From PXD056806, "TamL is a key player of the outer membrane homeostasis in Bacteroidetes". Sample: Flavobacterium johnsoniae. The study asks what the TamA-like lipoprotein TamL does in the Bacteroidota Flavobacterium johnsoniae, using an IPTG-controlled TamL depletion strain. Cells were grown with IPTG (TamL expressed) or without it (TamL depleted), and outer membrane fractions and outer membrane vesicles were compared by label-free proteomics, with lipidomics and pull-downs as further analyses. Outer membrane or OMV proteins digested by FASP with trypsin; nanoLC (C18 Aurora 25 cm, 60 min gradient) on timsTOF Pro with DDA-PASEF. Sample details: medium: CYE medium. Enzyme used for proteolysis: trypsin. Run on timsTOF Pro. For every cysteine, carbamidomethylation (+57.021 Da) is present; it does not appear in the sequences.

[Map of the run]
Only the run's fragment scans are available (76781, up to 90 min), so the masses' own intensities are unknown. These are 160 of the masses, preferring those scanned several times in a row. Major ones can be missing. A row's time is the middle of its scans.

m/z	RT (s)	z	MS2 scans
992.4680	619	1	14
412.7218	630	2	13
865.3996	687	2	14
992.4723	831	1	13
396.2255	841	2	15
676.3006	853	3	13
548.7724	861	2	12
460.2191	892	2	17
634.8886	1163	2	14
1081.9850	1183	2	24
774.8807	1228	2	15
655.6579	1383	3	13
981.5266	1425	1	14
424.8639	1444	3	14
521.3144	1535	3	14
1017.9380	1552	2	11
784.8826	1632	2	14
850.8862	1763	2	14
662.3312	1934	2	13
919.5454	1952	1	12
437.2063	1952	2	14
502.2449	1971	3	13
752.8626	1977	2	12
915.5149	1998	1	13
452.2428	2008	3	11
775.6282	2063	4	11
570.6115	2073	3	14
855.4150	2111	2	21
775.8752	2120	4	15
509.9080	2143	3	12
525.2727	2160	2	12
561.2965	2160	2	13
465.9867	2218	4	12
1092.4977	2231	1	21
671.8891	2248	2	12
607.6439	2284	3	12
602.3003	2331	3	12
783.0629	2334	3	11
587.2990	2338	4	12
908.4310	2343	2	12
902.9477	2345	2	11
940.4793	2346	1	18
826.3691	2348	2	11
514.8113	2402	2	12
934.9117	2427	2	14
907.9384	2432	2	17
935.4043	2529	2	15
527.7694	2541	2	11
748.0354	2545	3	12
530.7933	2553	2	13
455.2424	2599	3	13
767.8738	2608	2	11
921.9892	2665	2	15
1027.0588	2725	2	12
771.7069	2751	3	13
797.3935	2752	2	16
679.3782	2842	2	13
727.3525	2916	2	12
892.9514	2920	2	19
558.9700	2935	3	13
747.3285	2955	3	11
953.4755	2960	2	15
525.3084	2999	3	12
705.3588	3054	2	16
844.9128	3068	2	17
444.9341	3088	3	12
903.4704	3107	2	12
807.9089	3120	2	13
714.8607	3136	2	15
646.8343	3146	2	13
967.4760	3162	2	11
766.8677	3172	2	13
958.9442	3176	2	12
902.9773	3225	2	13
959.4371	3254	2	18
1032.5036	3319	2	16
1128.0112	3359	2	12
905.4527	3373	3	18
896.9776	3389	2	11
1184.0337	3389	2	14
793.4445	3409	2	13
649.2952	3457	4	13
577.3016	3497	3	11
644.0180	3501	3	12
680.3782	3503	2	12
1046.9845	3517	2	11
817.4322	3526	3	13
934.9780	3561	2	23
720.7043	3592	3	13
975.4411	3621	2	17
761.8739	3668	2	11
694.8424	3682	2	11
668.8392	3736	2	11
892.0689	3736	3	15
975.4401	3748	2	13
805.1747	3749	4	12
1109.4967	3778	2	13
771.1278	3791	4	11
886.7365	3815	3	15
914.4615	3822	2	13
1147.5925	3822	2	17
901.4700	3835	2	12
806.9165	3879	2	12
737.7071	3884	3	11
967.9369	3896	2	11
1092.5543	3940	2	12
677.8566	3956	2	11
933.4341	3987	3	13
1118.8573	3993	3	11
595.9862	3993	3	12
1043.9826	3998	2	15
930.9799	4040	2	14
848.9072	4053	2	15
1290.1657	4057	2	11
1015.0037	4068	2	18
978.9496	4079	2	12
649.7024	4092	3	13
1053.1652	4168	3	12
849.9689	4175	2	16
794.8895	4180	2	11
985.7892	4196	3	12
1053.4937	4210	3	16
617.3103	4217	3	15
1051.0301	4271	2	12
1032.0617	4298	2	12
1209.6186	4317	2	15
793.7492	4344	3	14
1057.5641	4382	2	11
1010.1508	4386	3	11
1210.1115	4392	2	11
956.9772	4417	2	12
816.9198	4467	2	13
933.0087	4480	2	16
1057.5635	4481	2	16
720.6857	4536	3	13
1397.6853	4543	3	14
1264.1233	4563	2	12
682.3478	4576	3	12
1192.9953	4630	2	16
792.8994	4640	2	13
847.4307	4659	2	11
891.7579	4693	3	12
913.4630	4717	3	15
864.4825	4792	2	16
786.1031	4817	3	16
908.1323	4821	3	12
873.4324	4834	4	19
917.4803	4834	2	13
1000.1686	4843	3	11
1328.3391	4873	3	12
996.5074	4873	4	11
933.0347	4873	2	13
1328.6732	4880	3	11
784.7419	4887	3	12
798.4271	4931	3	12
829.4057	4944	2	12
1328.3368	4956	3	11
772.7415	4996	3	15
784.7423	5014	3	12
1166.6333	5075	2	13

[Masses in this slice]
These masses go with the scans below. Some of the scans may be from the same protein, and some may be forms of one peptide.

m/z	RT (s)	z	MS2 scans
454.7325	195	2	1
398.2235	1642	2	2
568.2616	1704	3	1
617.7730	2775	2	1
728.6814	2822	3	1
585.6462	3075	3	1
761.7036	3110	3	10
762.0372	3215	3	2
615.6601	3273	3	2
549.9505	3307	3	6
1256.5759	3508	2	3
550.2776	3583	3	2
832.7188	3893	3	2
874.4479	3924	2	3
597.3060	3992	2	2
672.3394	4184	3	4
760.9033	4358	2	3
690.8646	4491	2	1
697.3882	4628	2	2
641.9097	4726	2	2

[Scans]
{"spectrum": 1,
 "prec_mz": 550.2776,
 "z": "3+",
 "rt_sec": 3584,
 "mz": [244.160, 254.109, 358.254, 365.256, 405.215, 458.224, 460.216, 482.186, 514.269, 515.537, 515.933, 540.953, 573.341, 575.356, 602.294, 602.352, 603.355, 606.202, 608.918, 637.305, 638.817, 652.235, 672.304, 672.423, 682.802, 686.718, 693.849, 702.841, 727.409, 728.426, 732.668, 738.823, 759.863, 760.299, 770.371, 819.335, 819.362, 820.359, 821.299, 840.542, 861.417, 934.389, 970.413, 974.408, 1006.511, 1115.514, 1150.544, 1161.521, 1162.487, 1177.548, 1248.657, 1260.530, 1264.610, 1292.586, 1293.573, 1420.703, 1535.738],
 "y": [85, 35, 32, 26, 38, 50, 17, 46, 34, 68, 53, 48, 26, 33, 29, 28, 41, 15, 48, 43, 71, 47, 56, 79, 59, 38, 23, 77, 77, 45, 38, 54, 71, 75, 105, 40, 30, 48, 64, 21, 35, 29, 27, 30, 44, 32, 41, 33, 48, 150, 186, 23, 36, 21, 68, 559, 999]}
Explained peaks: 1535.738 [y14], 1420.703 [y13], 1248.657 [y11], 759.863 [y14-NH3(2+)], 672.304 [b6], 934.389 [b8], 602.352 [y6], 1292.586 [b12]
Putative peptide: IDGN[Deamidated]DRDFLGTSLPK - leaning
From: TonB-linked outer membrane protein, SusC/RagA family (SAMN05444388_101374, A0A1M5GE35), if the peptide is right

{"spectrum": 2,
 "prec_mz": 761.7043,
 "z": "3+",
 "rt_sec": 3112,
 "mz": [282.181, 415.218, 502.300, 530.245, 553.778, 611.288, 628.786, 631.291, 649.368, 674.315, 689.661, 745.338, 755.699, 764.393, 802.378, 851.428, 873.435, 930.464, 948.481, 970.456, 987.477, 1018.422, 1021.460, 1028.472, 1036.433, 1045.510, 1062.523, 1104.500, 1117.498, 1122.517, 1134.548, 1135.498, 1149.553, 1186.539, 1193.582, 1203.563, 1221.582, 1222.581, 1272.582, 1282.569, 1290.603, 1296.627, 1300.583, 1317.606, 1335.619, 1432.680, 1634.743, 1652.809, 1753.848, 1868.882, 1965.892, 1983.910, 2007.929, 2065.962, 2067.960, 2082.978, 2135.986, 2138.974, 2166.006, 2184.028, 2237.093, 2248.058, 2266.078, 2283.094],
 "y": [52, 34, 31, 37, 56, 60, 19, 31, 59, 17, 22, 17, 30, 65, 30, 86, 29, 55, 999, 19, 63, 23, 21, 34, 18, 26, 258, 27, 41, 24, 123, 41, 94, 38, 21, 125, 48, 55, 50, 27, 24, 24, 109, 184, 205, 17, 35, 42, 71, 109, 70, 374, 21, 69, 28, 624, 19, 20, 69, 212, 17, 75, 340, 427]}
Explained peaks: 948.481 [y8], 2082.978 [y18], 2283.094 [p], 1983.910 [y17], 1062.523 [y9], 2184.028 [y19], 1335.619 [b12], 1317.606 [b12-H2O], 1203.563 [b11-H2O], 1134.548 [b10], 1868.882 [y16], 1149.553 [y10], 851.428 [y7], 1753.848 [y15], 1965.892 [y17-H2O], 2065.962 [y18-NH3], 2166.006 [y19-H2O], 764.393 [y6], 987.477 [b9], 611.288 [b11(2+)], 649.368 [y5], 930.464 [y8-H2O], 1222.581 [b11 M+1], 282.181 [b3-H2O], 1221.582 [b11], 1652.809 [y14], 530.245 [b5], 1634.743 [b15], 415.218 [b4], 502.300 [y4], 631.291 [b6], 755.699 [p-H2O(3+)], 873.435 [b8], 1045.510 [y9-NH3], 1296.627 [y11], 1193.582 [a11], 970.456 [b9-NH3], 1432.680 [b13], 745.338 [b7], 674.315 [PSDFNL internal]
Putative peptide: VTVDDTNKNFSNPSDFNLQK - confident
From: TonB-linked outer membrane protein, SusC/RagA family (SAMN05444388_101374, A0A1M5GE35)

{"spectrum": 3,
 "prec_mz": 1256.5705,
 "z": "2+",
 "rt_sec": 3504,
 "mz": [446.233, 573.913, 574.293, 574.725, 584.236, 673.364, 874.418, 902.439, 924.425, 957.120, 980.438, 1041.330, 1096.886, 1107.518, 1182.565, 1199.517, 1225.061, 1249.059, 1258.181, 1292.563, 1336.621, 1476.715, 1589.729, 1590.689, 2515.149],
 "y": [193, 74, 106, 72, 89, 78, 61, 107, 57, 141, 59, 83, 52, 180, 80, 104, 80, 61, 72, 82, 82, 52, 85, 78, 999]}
Explained peaks: 446.233 [y4], 574.293 [y5], 584.236 [b5], 1589.729 [y16], 1336.621 [b13], 673.364 [y6], 980.438 [b9]
Putative peptide: YTGFDPEIGGPTTAGM[Oxidation]NNVQGVDR - fairly confident
From: TonB-linked outer membrane protein, SusC/RagA family (SAMN05444388_101374, A0A1M5GE35)

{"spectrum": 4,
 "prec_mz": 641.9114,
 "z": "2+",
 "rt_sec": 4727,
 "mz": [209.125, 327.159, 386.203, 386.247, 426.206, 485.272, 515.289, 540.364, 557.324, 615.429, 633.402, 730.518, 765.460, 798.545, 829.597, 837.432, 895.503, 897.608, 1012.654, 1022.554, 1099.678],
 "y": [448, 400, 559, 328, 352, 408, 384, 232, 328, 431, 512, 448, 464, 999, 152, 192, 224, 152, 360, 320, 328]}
Explained peaks: 798.545 [y7], 386.203 [b4], 633.402 [p-NH3(2+)], 765.460 [b8-NH3], 485.272 [b5], 897.608 [y8]
Putative peptide: ALSNVAILQLLK - tentative
From: Diaminopimelate decarboxylase (lysA, A5FHY9), if the peptide is right

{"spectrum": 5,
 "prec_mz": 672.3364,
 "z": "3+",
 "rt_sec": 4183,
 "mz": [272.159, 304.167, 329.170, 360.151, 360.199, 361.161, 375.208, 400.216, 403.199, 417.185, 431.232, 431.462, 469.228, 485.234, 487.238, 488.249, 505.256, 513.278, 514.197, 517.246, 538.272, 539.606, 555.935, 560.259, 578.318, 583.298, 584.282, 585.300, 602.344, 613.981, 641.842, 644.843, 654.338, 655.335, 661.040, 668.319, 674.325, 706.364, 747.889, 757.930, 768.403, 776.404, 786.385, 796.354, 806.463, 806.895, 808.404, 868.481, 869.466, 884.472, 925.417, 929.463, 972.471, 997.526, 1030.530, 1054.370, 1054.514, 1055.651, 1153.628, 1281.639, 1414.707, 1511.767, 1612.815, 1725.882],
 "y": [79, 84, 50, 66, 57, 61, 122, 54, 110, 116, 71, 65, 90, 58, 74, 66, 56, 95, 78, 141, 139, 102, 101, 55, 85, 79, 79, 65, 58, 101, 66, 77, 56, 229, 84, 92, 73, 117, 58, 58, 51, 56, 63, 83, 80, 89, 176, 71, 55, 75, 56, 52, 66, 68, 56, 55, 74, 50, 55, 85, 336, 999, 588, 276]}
Explained peaks: 1511.767 [y14], 1612.815 [y15], 1414.707 [y13], 1725.882 [y16], 375.208 [a4], 403.199 [b4], 806.895 [y15(2+)], 304.167 [FVG internal], 583.298 [y5], 641.842 [y12-NH3(2+)], 972.471 [y18(2+)], 654.338 [y6], 400.216 [GQTI internal]
Putative peptide: ASMITPDFVGQTIAVHN[Deamidated]GR - doubtful / VYAGNVDKWRVFGNSM[Oxidation]R - doubtful
Another sequence also explains some of the peaks.
From: Small ribosomal subunit protein uS19 (rpsS, A5FMZ6), if the peptide is right

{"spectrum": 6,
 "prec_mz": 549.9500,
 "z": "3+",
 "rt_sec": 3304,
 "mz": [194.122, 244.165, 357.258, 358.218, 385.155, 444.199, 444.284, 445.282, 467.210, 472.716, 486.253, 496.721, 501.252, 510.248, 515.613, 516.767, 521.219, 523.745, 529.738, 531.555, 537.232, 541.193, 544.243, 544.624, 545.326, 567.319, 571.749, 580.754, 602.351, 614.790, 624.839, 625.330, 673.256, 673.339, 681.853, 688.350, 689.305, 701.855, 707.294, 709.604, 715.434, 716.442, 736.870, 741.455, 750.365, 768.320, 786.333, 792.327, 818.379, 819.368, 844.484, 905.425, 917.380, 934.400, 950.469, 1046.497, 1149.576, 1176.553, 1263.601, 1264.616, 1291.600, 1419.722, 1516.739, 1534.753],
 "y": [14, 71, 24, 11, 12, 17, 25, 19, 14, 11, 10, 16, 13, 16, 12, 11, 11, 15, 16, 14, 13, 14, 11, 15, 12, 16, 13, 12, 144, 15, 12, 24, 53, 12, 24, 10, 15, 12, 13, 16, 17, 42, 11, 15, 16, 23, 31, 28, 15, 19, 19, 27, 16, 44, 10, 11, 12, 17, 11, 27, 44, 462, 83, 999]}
Explained peaks: 1534.753 [y14], 1419.722 [y13], 602.351 [y6], 1516.739 [y14-H2O], 244.165 [y2], 1291.600 [b12], 786.333 [b7], 444.284 [y4], 681.853 [y12(2+)], 768.320 [b7-H2O], 844.484 [y8-H2O], 715.434 [y7], 567.319 [y10(2+)], 523.745 [b9(2+)], 467.210 [b8(2+)], 673.339 [y12-NH3(2+)], 624.839 [y11(2+)], 545.326 [y5], 701.855 [y13-NH3(2+)], 385.155 [b7-NH3(2+)], 358.218 [y7(2+)], 1263.601 [a12], 1046.497 [b9]
Putative peptide: IDGNDRDFLGTSLPK - confident
From: TonB-linked outer membrane protein, SusC/RagA family (SAMN05444388_101374, A0A1M5GE35)

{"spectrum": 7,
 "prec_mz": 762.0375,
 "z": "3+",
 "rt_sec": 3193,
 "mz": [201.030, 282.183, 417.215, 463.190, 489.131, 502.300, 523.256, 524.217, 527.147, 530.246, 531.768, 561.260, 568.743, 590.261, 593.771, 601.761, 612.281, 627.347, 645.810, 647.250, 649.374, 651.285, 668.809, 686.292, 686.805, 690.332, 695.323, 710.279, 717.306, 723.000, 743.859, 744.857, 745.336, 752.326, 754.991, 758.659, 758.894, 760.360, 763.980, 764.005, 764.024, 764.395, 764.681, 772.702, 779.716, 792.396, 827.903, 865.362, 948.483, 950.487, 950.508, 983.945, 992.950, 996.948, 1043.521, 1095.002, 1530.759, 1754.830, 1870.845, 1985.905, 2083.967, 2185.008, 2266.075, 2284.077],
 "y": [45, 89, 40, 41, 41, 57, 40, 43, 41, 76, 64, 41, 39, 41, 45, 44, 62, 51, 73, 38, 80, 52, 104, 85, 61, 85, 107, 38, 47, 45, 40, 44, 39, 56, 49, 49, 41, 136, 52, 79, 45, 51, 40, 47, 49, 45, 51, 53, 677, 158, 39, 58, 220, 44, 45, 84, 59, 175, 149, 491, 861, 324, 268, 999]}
Relative to scan 2, this peptide measures about 1.00 Da heavier. The peaks in common include scan 2's b5, b7, y4, y5, y6 and y8. Shifted by that mass: scan 2's y15 to 1754.830, y18 to 2083.967, y19 to 2185.008.
Explained peaks: 2284.077 [p], 2083.967 [y18], 948.483 [y8], 2185.008 [y19], 992.950 [y17(2+)], 1754.830 [y15], 695.323 [y18(3+)], 668.809 [b12(2+)], 282.183 [b3-H2O], 649.374 [y5], 530.246 [b5], 531.768 [y9(2+)], 983.945 [y17-H2O(2+)], 502.300 [y4], 764.395 [y6], 996.948 [b18-NH3(2+)], 417.215 [y7-H2O(2+)], 523.256 [y9-NH3(2+)], 745.336 [b7]
Putative peptide: VTVDDTNKN[Deamidated]FSNPSDFNLQK - tentative / VTVDDTNKNFSNPSDFNLQK at M+1 - doubtful / VTVDDTN[Deamidated]KNFSNPSDFNLQK - doubtful / VTVDDTNKNFSN[Deamidated]PSDFNLQK - doubtful
From: TonB-linked outer membrane protein, SusC/RagA family (SAMN05444388_101374, A0A1M5GE35)

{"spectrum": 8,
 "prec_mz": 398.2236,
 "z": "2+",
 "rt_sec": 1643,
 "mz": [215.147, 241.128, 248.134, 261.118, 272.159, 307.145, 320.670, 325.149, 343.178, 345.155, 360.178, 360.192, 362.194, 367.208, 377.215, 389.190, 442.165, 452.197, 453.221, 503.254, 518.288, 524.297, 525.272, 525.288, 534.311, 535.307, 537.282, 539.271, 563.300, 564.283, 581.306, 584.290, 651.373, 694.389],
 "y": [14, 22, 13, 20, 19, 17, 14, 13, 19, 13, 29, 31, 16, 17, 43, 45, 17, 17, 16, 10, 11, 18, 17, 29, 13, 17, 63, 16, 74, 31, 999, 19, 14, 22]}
Explained peaks: 581.306 [y5], 563.300 [y5-H2O], 377.215 [y3], 360.192 [y3-NH3], 564.283 [y5-NH3], 694.389 [y6], 272.159 [b3]
Putative peptide: TIGFTTR - confident
From: UspA domain protein (Fjoh_2708, A5FGE1)

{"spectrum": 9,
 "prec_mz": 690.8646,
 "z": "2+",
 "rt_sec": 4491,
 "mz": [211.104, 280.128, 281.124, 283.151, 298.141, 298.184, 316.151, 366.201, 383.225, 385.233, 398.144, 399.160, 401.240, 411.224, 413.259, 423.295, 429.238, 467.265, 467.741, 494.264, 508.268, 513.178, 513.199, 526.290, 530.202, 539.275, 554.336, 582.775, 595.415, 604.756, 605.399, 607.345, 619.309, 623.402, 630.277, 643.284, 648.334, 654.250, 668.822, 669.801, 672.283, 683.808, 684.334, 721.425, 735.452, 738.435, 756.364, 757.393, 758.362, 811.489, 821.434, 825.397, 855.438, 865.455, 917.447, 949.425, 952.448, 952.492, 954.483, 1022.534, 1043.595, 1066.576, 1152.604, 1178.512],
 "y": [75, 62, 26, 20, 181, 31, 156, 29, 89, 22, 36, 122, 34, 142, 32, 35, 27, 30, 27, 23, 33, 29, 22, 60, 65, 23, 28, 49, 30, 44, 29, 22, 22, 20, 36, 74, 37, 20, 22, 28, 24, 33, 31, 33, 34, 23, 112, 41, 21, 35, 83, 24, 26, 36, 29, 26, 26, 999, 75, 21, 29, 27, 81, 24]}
Explained peaks: 952.492 [y8], 298.141 [b3-H2O], 316.151 [b3], 411.224 [b4-H2O], 399.160 [y3], 756.364 [y6], 1152.604 [y10], 211.104 [b2-H2O], 643.284 [y5], 530.202 [y4], 526.290 [b5], 423.295 [IPVL internal], 401.240 [a4], 508.268 [b5-H2O], 513.178 [y4-NH3], 554.336 [PVLIM internal], 429.238 [b4], 467.741 [y8-H2O(2+)], 855.438 [y7], 738.435 [b7], 607.345 [b6-H2O]
Putative peptide: EVSIPVLIMHEN - confident
From: UspA domain protein (Fjoh_2708, A5FGE1)

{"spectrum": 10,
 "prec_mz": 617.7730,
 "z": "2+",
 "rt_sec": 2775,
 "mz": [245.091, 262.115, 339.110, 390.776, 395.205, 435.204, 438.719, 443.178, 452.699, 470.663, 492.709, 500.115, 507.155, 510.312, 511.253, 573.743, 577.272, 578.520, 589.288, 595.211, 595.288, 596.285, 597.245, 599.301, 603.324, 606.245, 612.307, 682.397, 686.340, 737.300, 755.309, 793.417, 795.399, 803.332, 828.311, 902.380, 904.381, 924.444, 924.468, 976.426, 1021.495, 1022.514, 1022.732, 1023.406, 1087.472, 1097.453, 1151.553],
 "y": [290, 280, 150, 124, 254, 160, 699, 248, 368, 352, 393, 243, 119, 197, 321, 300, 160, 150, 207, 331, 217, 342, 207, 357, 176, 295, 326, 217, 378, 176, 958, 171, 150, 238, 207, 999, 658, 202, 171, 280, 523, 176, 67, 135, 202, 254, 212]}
Explained peaks: 902.380 [y7], 755.309 [y6], 245.091 [b2-NH3], 262.115 [b2], 395.205 [y3], 443.178 [y7-NH3(2+)], 595.288 [y5], 1087.472 [y9], 737.300 [y6-H2O], 577.272 [y5-H2O]
Putative peptide: FNAFCAEYGR - confident
From: Diaminopimelate decarboxylase (lysA, A5FHY9)

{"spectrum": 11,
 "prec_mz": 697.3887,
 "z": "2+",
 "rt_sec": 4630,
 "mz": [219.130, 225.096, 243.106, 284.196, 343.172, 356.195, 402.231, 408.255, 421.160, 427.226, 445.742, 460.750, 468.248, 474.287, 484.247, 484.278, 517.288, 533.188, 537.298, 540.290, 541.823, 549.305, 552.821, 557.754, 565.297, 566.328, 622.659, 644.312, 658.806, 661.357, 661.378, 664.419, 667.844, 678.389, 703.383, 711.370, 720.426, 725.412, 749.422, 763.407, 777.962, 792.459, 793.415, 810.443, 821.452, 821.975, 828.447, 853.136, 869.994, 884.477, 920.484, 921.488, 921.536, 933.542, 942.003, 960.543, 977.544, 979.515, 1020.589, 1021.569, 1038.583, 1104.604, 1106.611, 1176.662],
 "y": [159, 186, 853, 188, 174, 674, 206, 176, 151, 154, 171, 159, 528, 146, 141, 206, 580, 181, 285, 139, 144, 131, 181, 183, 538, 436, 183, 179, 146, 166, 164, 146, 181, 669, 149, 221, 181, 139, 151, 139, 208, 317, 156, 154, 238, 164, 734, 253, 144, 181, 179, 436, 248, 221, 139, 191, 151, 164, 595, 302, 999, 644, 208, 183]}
Explained peaks: 1038.583 [y10], 243.106 [b2], 828.447 [y8], 356.195 [b3], 1104.604 [b10], 565.297 [PLPQE internal], 468.248 [LPQE internal], 566.328 [b5], 225.096 [b2-H2O], 920.484 [b8], 219.130 [y2], 810.443 [y8-H2O], 474.287 [y5], 549.305 [b5-NH3]
Putative peptide: NQIPLPQEIAATV - confident
From: Diaminopimelate decarboxylase (lysA, A5FHY9)

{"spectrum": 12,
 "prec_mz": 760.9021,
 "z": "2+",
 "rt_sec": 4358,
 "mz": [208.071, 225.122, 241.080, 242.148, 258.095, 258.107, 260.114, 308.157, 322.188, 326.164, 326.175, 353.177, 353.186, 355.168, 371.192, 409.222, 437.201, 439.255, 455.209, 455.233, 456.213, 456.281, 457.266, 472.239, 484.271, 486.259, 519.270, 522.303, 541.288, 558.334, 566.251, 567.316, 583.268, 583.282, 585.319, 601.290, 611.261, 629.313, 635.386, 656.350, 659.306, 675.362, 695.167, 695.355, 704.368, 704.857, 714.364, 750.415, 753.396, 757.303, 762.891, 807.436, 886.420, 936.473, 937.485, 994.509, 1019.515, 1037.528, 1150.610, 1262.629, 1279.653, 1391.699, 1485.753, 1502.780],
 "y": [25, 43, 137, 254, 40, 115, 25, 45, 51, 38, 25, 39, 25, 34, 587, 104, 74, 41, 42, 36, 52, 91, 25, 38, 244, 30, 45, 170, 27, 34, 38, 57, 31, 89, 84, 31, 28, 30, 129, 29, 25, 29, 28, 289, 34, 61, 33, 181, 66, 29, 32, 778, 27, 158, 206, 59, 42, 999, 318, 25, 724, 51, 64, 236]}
Explained peaks: 1037.528 [y9], 807.436 [y7], 1279.653 [y11], 371.192 [b3], 1150.610 [y10], 695.355 [y12-H2O(2+)], 242.148 [b2], 484.271 [b4], 750.415 [y6], 522.303 [y4], 936.473 [y8], 635.386 [y5], 258.107 [QE internal], 409.222 [y3], 456.281 [a4], 585.319 [b5], 567.316 [b5-H2O], 322.188 [y2], 519.270 [y9(2+)], 225.122 [b2-NH3], 1019.515 [y9-H2O], 472.239 [QEIT internal], 704.368 [y12(2+)], 714.364 [b6], 886.420 [b8], 1262.629 [y11-NH3], 353.186 [b3-H2O]
Putative peptide: IQEITEGDILSFR - confident
From: Diaminopimelate decarboxylase (lysA, A5FHY9)

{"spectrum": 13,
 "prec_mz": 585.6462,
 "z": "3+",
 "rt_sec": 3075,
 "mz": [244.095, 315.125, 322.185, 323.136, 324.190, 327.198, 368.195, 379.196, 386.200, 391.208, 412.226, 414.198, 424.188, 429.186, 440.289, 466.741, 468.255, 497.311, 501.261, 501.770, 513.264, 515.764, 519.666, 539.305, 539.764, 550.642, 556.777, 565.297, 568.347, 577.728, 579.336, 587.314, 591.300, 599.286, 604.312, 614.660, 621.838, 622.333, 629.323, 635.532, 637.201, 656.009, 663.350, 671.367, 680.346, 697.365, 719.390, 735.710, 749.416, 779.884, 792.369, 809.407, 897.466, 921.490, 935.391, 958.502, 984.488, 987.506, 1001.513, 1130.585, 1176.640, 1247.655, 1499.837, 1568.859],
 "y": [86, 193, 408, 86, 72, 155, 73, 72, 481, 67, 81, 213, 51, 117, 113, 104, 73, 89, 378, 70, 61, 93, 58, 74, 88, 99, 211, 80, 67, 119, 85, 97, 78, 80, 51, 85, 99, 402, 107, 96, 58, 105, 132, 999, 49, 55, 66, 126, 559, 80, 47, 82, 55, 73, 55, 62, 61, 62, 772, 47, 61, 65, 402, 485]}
Explained peaks: 671.367 [y12(2+)], 1001.513 [y9], 749.416 [y14(2+)], 1568.859 [y15], 386.200 [a5], 322.185 [y2], 622.333 [b13-H2O(2+)], 501.261 [y9(2+)], 414.198 [b5], 556.777 [y10-NH3(2+)], 315.125 [b4], 440.289 [VVIQ internal], 621.838 [y11(2+)], 565.297 [y10(2+)], 591.300 [y5], 719.390 [y6], 513.264 [b6], 984.488 [y9-NH3]
Putative peptide: N[Deamidated]AAGVVIQPNAKPGDFR - confident
From: TonB-linked outer membrane protein, SusC/RagA family (SAMN05444388_101374, A0A1M5GE35)

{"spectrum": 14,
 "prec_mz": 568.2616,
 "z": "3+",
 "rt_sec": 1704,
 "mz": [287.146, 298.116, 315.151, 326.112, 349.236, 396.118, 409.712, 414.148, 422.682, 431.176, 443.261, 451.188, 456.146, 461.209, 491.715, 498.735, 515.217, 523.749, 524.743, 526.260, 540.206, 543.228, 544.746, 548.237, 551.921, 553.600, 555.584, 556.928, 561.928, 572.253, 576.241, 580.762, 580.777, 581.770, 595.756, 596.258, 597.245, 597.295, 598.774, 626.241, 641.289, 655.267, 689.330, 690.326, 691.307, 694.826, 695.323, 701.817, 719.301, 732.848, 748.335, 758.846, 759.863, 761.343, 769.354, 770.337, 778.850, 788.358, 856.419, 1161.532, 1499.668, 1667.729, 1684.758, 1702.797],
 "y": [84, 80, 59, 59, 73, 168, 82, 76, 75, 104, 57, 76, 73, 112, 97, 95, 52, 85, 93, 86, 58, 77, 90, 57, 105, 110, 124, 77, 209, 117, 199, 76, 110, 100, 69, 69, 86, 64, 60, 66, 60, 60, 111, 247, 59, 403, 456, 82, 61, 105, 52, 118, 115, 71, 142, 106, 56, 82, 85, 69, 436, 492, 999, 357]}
Explained peaks: 695.323 [y13(2+) M+1], 1499.668 [y14-NH3], 694.826 [y13(2+)], 576.241 [y5], 758.846 [y14(2+)], 572.253 [y11-NH3(2+)], 461.209 [y4], 689.330 [y6], 498.735 [b9-H2O(2+)], 523.749 [y10(2+)], 856.419 [y8-H2O], 287.146 [a2], 298.116 [b2-NH3], 580.762 [y11(2+)], 641.289 [b12-H2O(2+)], 315.151 [b2]
Putative peptide: WQDLNGDGKIDGNDR - confident
From: TonB-linked outer membrane protein, SusC/RagA family (SAMN05444388_101374, A0A1M5GE35)

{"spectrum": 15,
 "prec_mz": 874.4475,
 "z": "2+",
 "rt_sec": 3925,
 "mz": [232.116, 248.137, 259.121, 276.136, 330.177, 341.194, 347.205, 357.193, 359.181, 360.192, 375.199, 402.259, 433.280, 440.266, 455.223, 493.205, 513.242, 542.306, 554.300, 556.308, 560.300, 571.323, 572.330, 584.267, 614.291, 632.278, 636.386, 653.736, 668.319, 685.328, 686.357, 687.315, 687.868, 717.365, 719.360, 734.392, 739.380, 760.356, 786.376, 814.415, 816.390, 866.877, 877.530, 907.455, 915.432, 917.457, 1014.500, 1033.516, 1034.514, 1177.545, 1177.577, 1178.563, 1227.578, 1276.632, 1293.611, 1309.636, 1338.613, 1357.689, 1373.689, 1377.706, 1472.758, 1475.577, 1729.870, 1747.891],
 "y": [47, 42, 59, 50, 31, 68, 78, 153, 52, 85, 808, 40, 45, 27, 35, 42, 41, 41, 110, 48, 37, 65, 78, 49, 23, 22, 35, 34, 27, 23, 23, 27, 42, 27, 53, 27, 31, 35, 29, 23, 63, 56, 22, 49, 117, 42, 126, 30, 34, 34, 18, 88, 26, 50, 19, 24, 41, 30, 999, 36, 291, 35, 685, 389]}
Explained peaks: 1373.689 [y12], 375.199 [b3], 1747.891 [p], 1472.758 [y13], 357.193 [b3-H2O], 1014.500 [y9], 915.432 [y8], 554.300 [b5-NH3], 360.192 [PVY internal], 347.205 [a3], 341.194 [y3], 571.323 [b5], 276.136 [b2], 1276.632 [y11], 248.137 [a2], 455.223 [b4-NH3], 440.266 [y4], 668.319 [y6-NH3], 717.365 [b6-NH3], 734.392 [b6], 1177.577 [b10]
Putative peptide: QFVPVYVTENMVGHK - confident
From: Small ribosomal subunit protein uS19 (rpsS, A5FMZ6)

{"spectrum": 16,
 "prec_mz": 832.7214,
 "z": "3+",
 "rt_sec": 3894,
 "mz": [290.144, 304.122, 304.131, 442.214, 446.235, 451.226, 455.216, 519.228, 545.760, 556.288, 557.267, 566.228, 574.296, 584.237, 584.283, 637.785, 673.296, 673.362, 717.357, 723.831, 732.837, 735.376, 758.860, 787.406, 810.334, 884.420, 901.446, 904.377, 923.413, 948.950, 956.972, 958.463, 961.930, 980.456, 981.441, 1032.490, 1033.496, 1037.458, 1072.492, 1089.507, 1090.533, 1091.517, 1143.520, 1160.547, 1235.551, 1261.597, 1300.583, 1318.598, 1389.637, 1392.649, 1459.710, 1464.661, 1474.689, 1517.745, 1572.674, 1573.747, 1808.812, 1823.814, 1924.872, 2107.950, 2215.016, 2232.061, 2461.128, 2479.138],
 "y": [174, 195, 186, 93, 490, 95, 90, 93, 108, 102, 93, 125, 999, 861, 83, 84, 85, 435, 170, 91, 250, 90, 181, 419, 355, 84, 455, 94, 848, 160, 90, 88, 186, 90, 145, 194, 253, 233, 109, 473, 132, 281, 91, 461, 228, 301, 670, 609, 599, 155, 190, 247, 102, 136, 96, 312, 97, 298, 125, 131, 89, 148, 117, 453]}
Against scan 3, the neutral mass is about 15.98 Da lighter. Recurring here: that scan's b5, b9, y4, y5 and y6. Shifted by that mass: scan 3's y16 to 1573.747.
Explained peaks: 574.296 [y5], 584.237 [b5], 923.413 [b8], 1318.598 [b13-H2O], 1389.637 [b14-H2O], 446.235 [y4], 1089.507 [y10], 1160.547 [y11], 901.446 [y8], 673.362 [y6], 787.406 [y7], 810.334 [b7], 1573.747 [y16], 1261.597 [y12], 1823.814 [b18], 1464.661 [b15], 1037.458 [b10], 1235.551 [b12], 1032.490 [y9], 1459.710 [y14], 304.131 [b3-H2O], 758.860 [y15(2+)], 290.144 [y2], 2232.061 [y22], 2107.950 [b21], 566.228 [b5-H2O], 1072.492 [y10-NH3], 556.288 [y5-H2O], 451.226 [y8(2+)], 442.214 [y8-H2O(2+)], 557.267 [y5-NH3], 1143.520 [y11-NH3], 455.216 [DPEI internal], 980.456 [b9], 956.972 [y19(2+)], 2215.016 [y22-NH3], 884.420 [y8-NH3]
Putative peptide: YTGFDPEIGGPTTAGMNNVQGVDR - confident
From: TonB-linked outer membrane protein, SusC/RagA family (SAMN05444388_101374, A0A1M5GE35)

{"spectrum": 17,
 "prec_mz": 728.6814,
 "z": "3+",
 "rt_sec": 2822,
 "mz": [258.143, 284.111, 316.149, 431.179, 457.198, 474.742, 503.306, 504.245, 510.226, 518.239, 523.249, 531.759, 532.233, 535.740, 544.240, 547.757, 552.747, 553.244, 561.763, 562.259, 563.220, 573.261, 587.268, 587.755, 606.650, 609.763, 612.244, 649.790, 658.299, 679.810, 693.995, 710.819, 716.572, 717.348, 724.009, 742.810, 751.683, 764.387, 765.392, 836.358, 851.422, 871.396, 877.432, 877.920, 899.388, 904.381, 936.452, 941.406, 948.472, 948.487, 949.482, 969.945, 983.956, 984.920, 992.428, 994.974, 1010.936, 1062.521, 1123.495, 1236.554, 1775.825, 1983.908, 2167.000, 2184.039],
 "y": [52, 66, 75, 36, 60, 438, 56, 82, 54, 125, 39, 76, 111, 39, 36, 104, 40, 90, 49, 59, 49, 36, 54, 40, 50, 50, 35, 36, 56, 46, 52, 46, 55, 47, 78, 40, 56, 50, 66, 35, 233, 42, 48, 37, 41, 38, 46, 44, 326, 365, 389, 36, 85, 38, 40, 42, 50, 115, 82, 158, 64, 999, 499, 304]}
Compared with scan 2, the neutral mass is about 99.07 Da lighter. Recurring here: that scan's y6, y7, y8, y9 and y17. Moved by the same mass, divided by the ion's charge: that scan's b4 to 316.149 (b3 here), b5 to 431.179 (b4 here), b6 to 532.233 (b5 here), b11(2+) to 561.763 (b10(2+) here), b12 to 1236.554 (b11 here).
Explained peaks: 1983.908 [y17], 474.742 [y8(2+)], 949.482 [y8 M+1], 948.472 [y8], 851.422 [y7], 1236.554 [b11], 518.239 [b9(2+)], 1062.521 [y9], 532.233 [b5], 553.244 [b10-NH3(2+)], 983.956 [y17-NH3(2+)], 531.759 [y9(2+)], 316.149 [b3], 658.299 [b12-H2O(2+)], 258.143 [y2-NH3], 764.387 [y6], 609.763 [b11-H2O(2+)], 1010.936 [b18-NH3(2+)], 561.763 [b10(2+)], 877.432 [y15(2+)], 710.819 [b13(2+)], 871.396 [b8-NH3], 552.747 [b10-H2O(2+)], 523.249 [y9-NH3(2+)], 431.179 [b4]
Putative peptide: TVDDTNKNFSNPSDFNLQK - confident
From: TonB-linked outer membrane protein, SusC/RagA family (SAMN05444388_101374, A0A1M5GE35)

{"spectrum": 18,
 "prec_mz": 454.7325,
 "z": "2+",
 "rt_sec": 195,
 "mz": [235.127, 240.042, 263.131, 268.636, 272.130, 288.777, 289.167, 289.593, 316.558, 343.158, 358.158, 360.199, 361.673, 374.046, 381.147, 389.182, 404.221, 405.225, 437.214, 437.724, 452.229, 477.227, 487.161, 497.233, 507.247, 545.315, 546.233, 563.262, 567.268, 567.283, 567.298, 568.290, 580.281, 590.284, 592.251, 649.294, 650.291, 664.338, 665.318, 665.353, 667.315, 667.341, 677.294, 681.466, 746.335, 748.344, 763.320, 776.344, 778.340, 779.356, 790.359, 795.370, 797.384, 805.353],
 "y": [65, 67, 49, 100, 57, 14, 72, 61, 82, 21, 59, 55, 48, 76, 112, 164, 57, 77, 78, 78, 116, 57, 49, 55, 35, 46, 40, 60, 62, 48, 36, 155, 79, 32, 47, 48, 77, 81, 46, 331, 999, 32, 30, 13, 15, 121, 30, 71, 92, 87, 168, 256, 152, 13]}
Explained peaks: 667.315 [y5], 795.370 [y6], 389.182 [y6-H2O(2+)], 452.229 [y3], 778.340 [y6-NH3], 580.281 [y4], 650.291 [y5-NH3], 289.167 [y2], 563.262 [y4-NH3], 272.130 [y2-NH3], 649.294 [y5-H2O]
Putative peptide: IQSQYNR - confident
From: Diaminopimelate decarboxylase (lysA, A5FHY9)

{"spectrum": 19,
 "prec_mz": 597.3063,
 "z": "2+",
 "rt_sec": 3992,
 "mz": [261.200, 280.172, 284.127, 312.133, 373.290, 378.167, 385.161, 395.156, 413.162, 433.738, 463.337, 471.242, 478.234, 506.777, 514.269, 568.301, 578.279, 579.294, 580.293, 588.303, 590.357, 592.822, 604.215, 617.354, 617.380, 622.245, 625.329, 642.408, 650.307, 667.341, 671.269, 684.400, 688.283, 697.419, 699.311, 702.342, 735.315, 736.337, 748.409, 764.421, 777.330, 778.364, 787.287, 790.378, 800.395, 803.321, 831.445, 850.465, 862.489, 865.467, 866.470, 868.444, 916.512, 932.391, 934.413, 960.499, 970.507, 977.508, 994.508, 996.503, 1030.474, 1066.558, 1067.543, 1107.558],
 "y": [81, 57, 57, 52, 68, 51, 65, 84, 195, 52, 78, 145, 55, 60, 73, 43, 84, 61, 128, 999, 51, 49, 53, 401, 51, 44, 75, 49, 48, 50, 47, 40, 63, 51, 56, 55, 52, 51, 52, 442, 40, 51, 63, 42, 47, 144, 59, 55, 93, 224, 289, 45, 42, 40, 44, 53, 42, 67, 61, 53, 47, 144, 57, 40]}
Explained peaks: 588.303 [p-H2O(2+)], 764.421 [y6], 617.354 [y5], 865.467 [y7], 413.162 [b4-NH3], 471.242 [EDLL internal], 803.321 [b7-H2O], 688.283 [b6-H2O], 994.508 [y8], 378.167 [ETF internal], 1030.474 [b9-NH3], 934.413 [b8]
Putative peptide: QAETFEDLLK - confident
From: Diaminopimelate decarboxylase (lysA, A5FHY9)

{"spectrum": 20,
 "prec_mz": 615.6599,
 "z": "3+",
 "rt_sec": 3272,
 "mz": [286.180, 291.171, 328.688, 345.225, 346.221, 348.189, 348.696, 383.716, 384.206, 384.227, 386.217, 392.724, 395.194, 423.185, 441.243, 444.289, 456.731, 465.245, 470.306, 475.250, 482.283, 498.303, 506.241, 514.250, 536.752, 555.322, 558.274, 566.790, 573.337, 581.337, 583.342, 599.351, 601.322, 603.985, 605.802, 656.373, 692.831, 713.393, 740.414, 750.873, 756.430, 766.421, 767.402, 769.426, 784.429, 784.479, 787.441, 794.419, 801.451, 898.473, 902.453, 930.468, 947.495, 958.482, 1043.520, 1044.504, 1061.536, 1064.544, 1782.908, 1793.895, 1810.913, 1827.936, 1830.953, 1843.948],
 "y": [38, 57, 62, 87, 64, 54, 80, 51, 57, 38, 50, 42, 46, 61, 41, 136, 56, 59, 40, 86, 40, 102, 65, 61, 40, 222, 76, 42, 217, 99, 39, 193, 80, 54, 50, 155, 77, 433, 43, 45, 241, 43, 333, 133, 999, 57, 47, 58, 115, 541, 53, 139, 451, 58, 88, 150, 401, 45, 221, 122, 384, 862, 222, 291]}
Explained peaks: 784.429 [b7], 898.473 [b8], 947.495 [y8], 713.393 [b6], 1061.536 [b9], 767.402 [b7-NH3], 756.430 [a7], 555.322 [y5-H2O], 573.337 [y5], 599.351 [b5], 656.373 [y6], 1044.504 [b9-NH3], 930.468 [y8-NH3], 444.289 [y4], 498.303 [b4], 581.337 [b5-H2O], 1043.520 [b9-H2O], 345.225 [y3], 692.831 [b12-NH3(2+)], 558.274 [y10-NH3(2+)], 328.688 [y6(2+)], 465.245 [y8-H2O(2+)], 384.206 [b7-NH3(2+)], 291.171 [b5-H2O(2+)], 383.716 [b7-H2O(2+)], 750.873 [b13(2+)], 766.421 [b7-H2O], 392.724 [b7(2+)], 566.790 [y10(2+)], 470.306 [a4]
Putative peptide: RLDITNANYQT[Dehydrated]EVLGR - fairly confident
From: TonB-linked outer membrane protein, SusC/RagA family (SAMN05444388_101374, A0A1M5GE35)

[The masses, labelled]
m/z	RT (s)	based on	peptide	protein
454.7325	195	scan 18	IQSQYNR	lysA
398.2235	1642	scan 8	TIGFTTR	UspA domain protein (A5FGE1)
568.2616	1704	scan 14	WQDLNGDGKIDGNDR	TonB-linked outer membrane protein, SusC/RagA family (A0A1M5GE35)
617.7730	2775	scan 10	FNAFCAEYGR	lysA
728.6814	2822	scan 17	TVDDTNKNFSNPSDFNLQK	TonB-linked outer membrane protein, SusC/RagA family (A0A1M5GE35)
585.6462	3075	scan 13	N[Deamidated]AAGVVIQPNAKPGDFR	TonB-linked outer membrane protein, SusC/RagA family (A0A1M5GE35)
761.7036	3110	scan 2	VTVDDTNKNFSNPSDFNLQK	TonB-linked outer membrane protein, SusC/RagA family (A0A1M5GE35)
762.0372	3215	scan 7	VTVDDTNKN[Deamidated]FSNPSDFNLQK (modification uncertain)	TonB-linked outer membrane protein, SusC/RagA family (A0A1M5GE35)
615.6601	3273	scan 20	RLDITNANYQT[Dehydrated]EVLGR	TonB-linked outer membrane protein, SusC/RagA family (A0A1M5GE35)
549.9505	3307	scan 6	IDGNDRDFLGTSLPK	TonB-linked outer membrane protein, SusC/RagA family (A0A1M5GE35)
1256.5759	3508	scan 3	YTGFDPEIGGPTTAGM[Oxidation]NNVQGVDR	TonB-linked outer membrane protein, SusC/RagA family (A0A1M5GE35)
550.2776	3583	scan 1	IDGN[Deamidated]DRDFLGTSLPK (uncertain)	TonB-linked outer membrane protein, SusC/RagA family (A0A1M5GE35), if the peptide is right
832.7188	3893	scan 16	YTGFDPEIGGPTTAGMNNVQGVDR	TonB-linked outer membrane protein, SusC/RagA family (A0A1M5GE35)
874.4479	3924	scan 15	QFVPVYVTENMVGHK	rpsS
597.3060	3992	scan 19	QAETFEDLLK	lysA
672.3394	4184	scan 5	ASMITPDFVGQTIAVHN[Deamidated]GR (only a guess)	rpsS, if the peptide is right
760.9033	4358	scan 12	IQEITEGDILSFR	lysA
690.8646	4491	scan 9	EVSIPVLIMHEN	UspA domain protein (A5FGE1)
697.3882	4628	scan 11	NQIPLPQEIAATV	lysA
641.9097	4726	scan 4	ALSNVAILQLLK (uncertain)	lysA, if the peptide is right

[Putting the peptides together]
- Scans 2, 3, 6, 7, 13, 14, 16, 17 and 20: 7 peptides of TonB-linked outer membrane protein, SusC/RagA family (SAMN05444388_101374, A0A1M5GE35). These scans cover residues 845-885, 919-934, 947-966 and 1009-1032 of its 1049 residues. Scan 1 may belong here too.
- Scans 8 and 9: 2 peptides of UspA domain protein (Fjoh_2708, A5FGE1). These scans cover residues 157-163 and 266-277 of its 277 residues.
- Scans 10, 11, 12, 18 and 19: 5 peptides of Diaminopimelate decarboxylase (lysA, A5FHY9). These scans cover residues 25-31, 243-252, 339-351 and 385-407 of its 407 residues. Scan 4 may belong here too.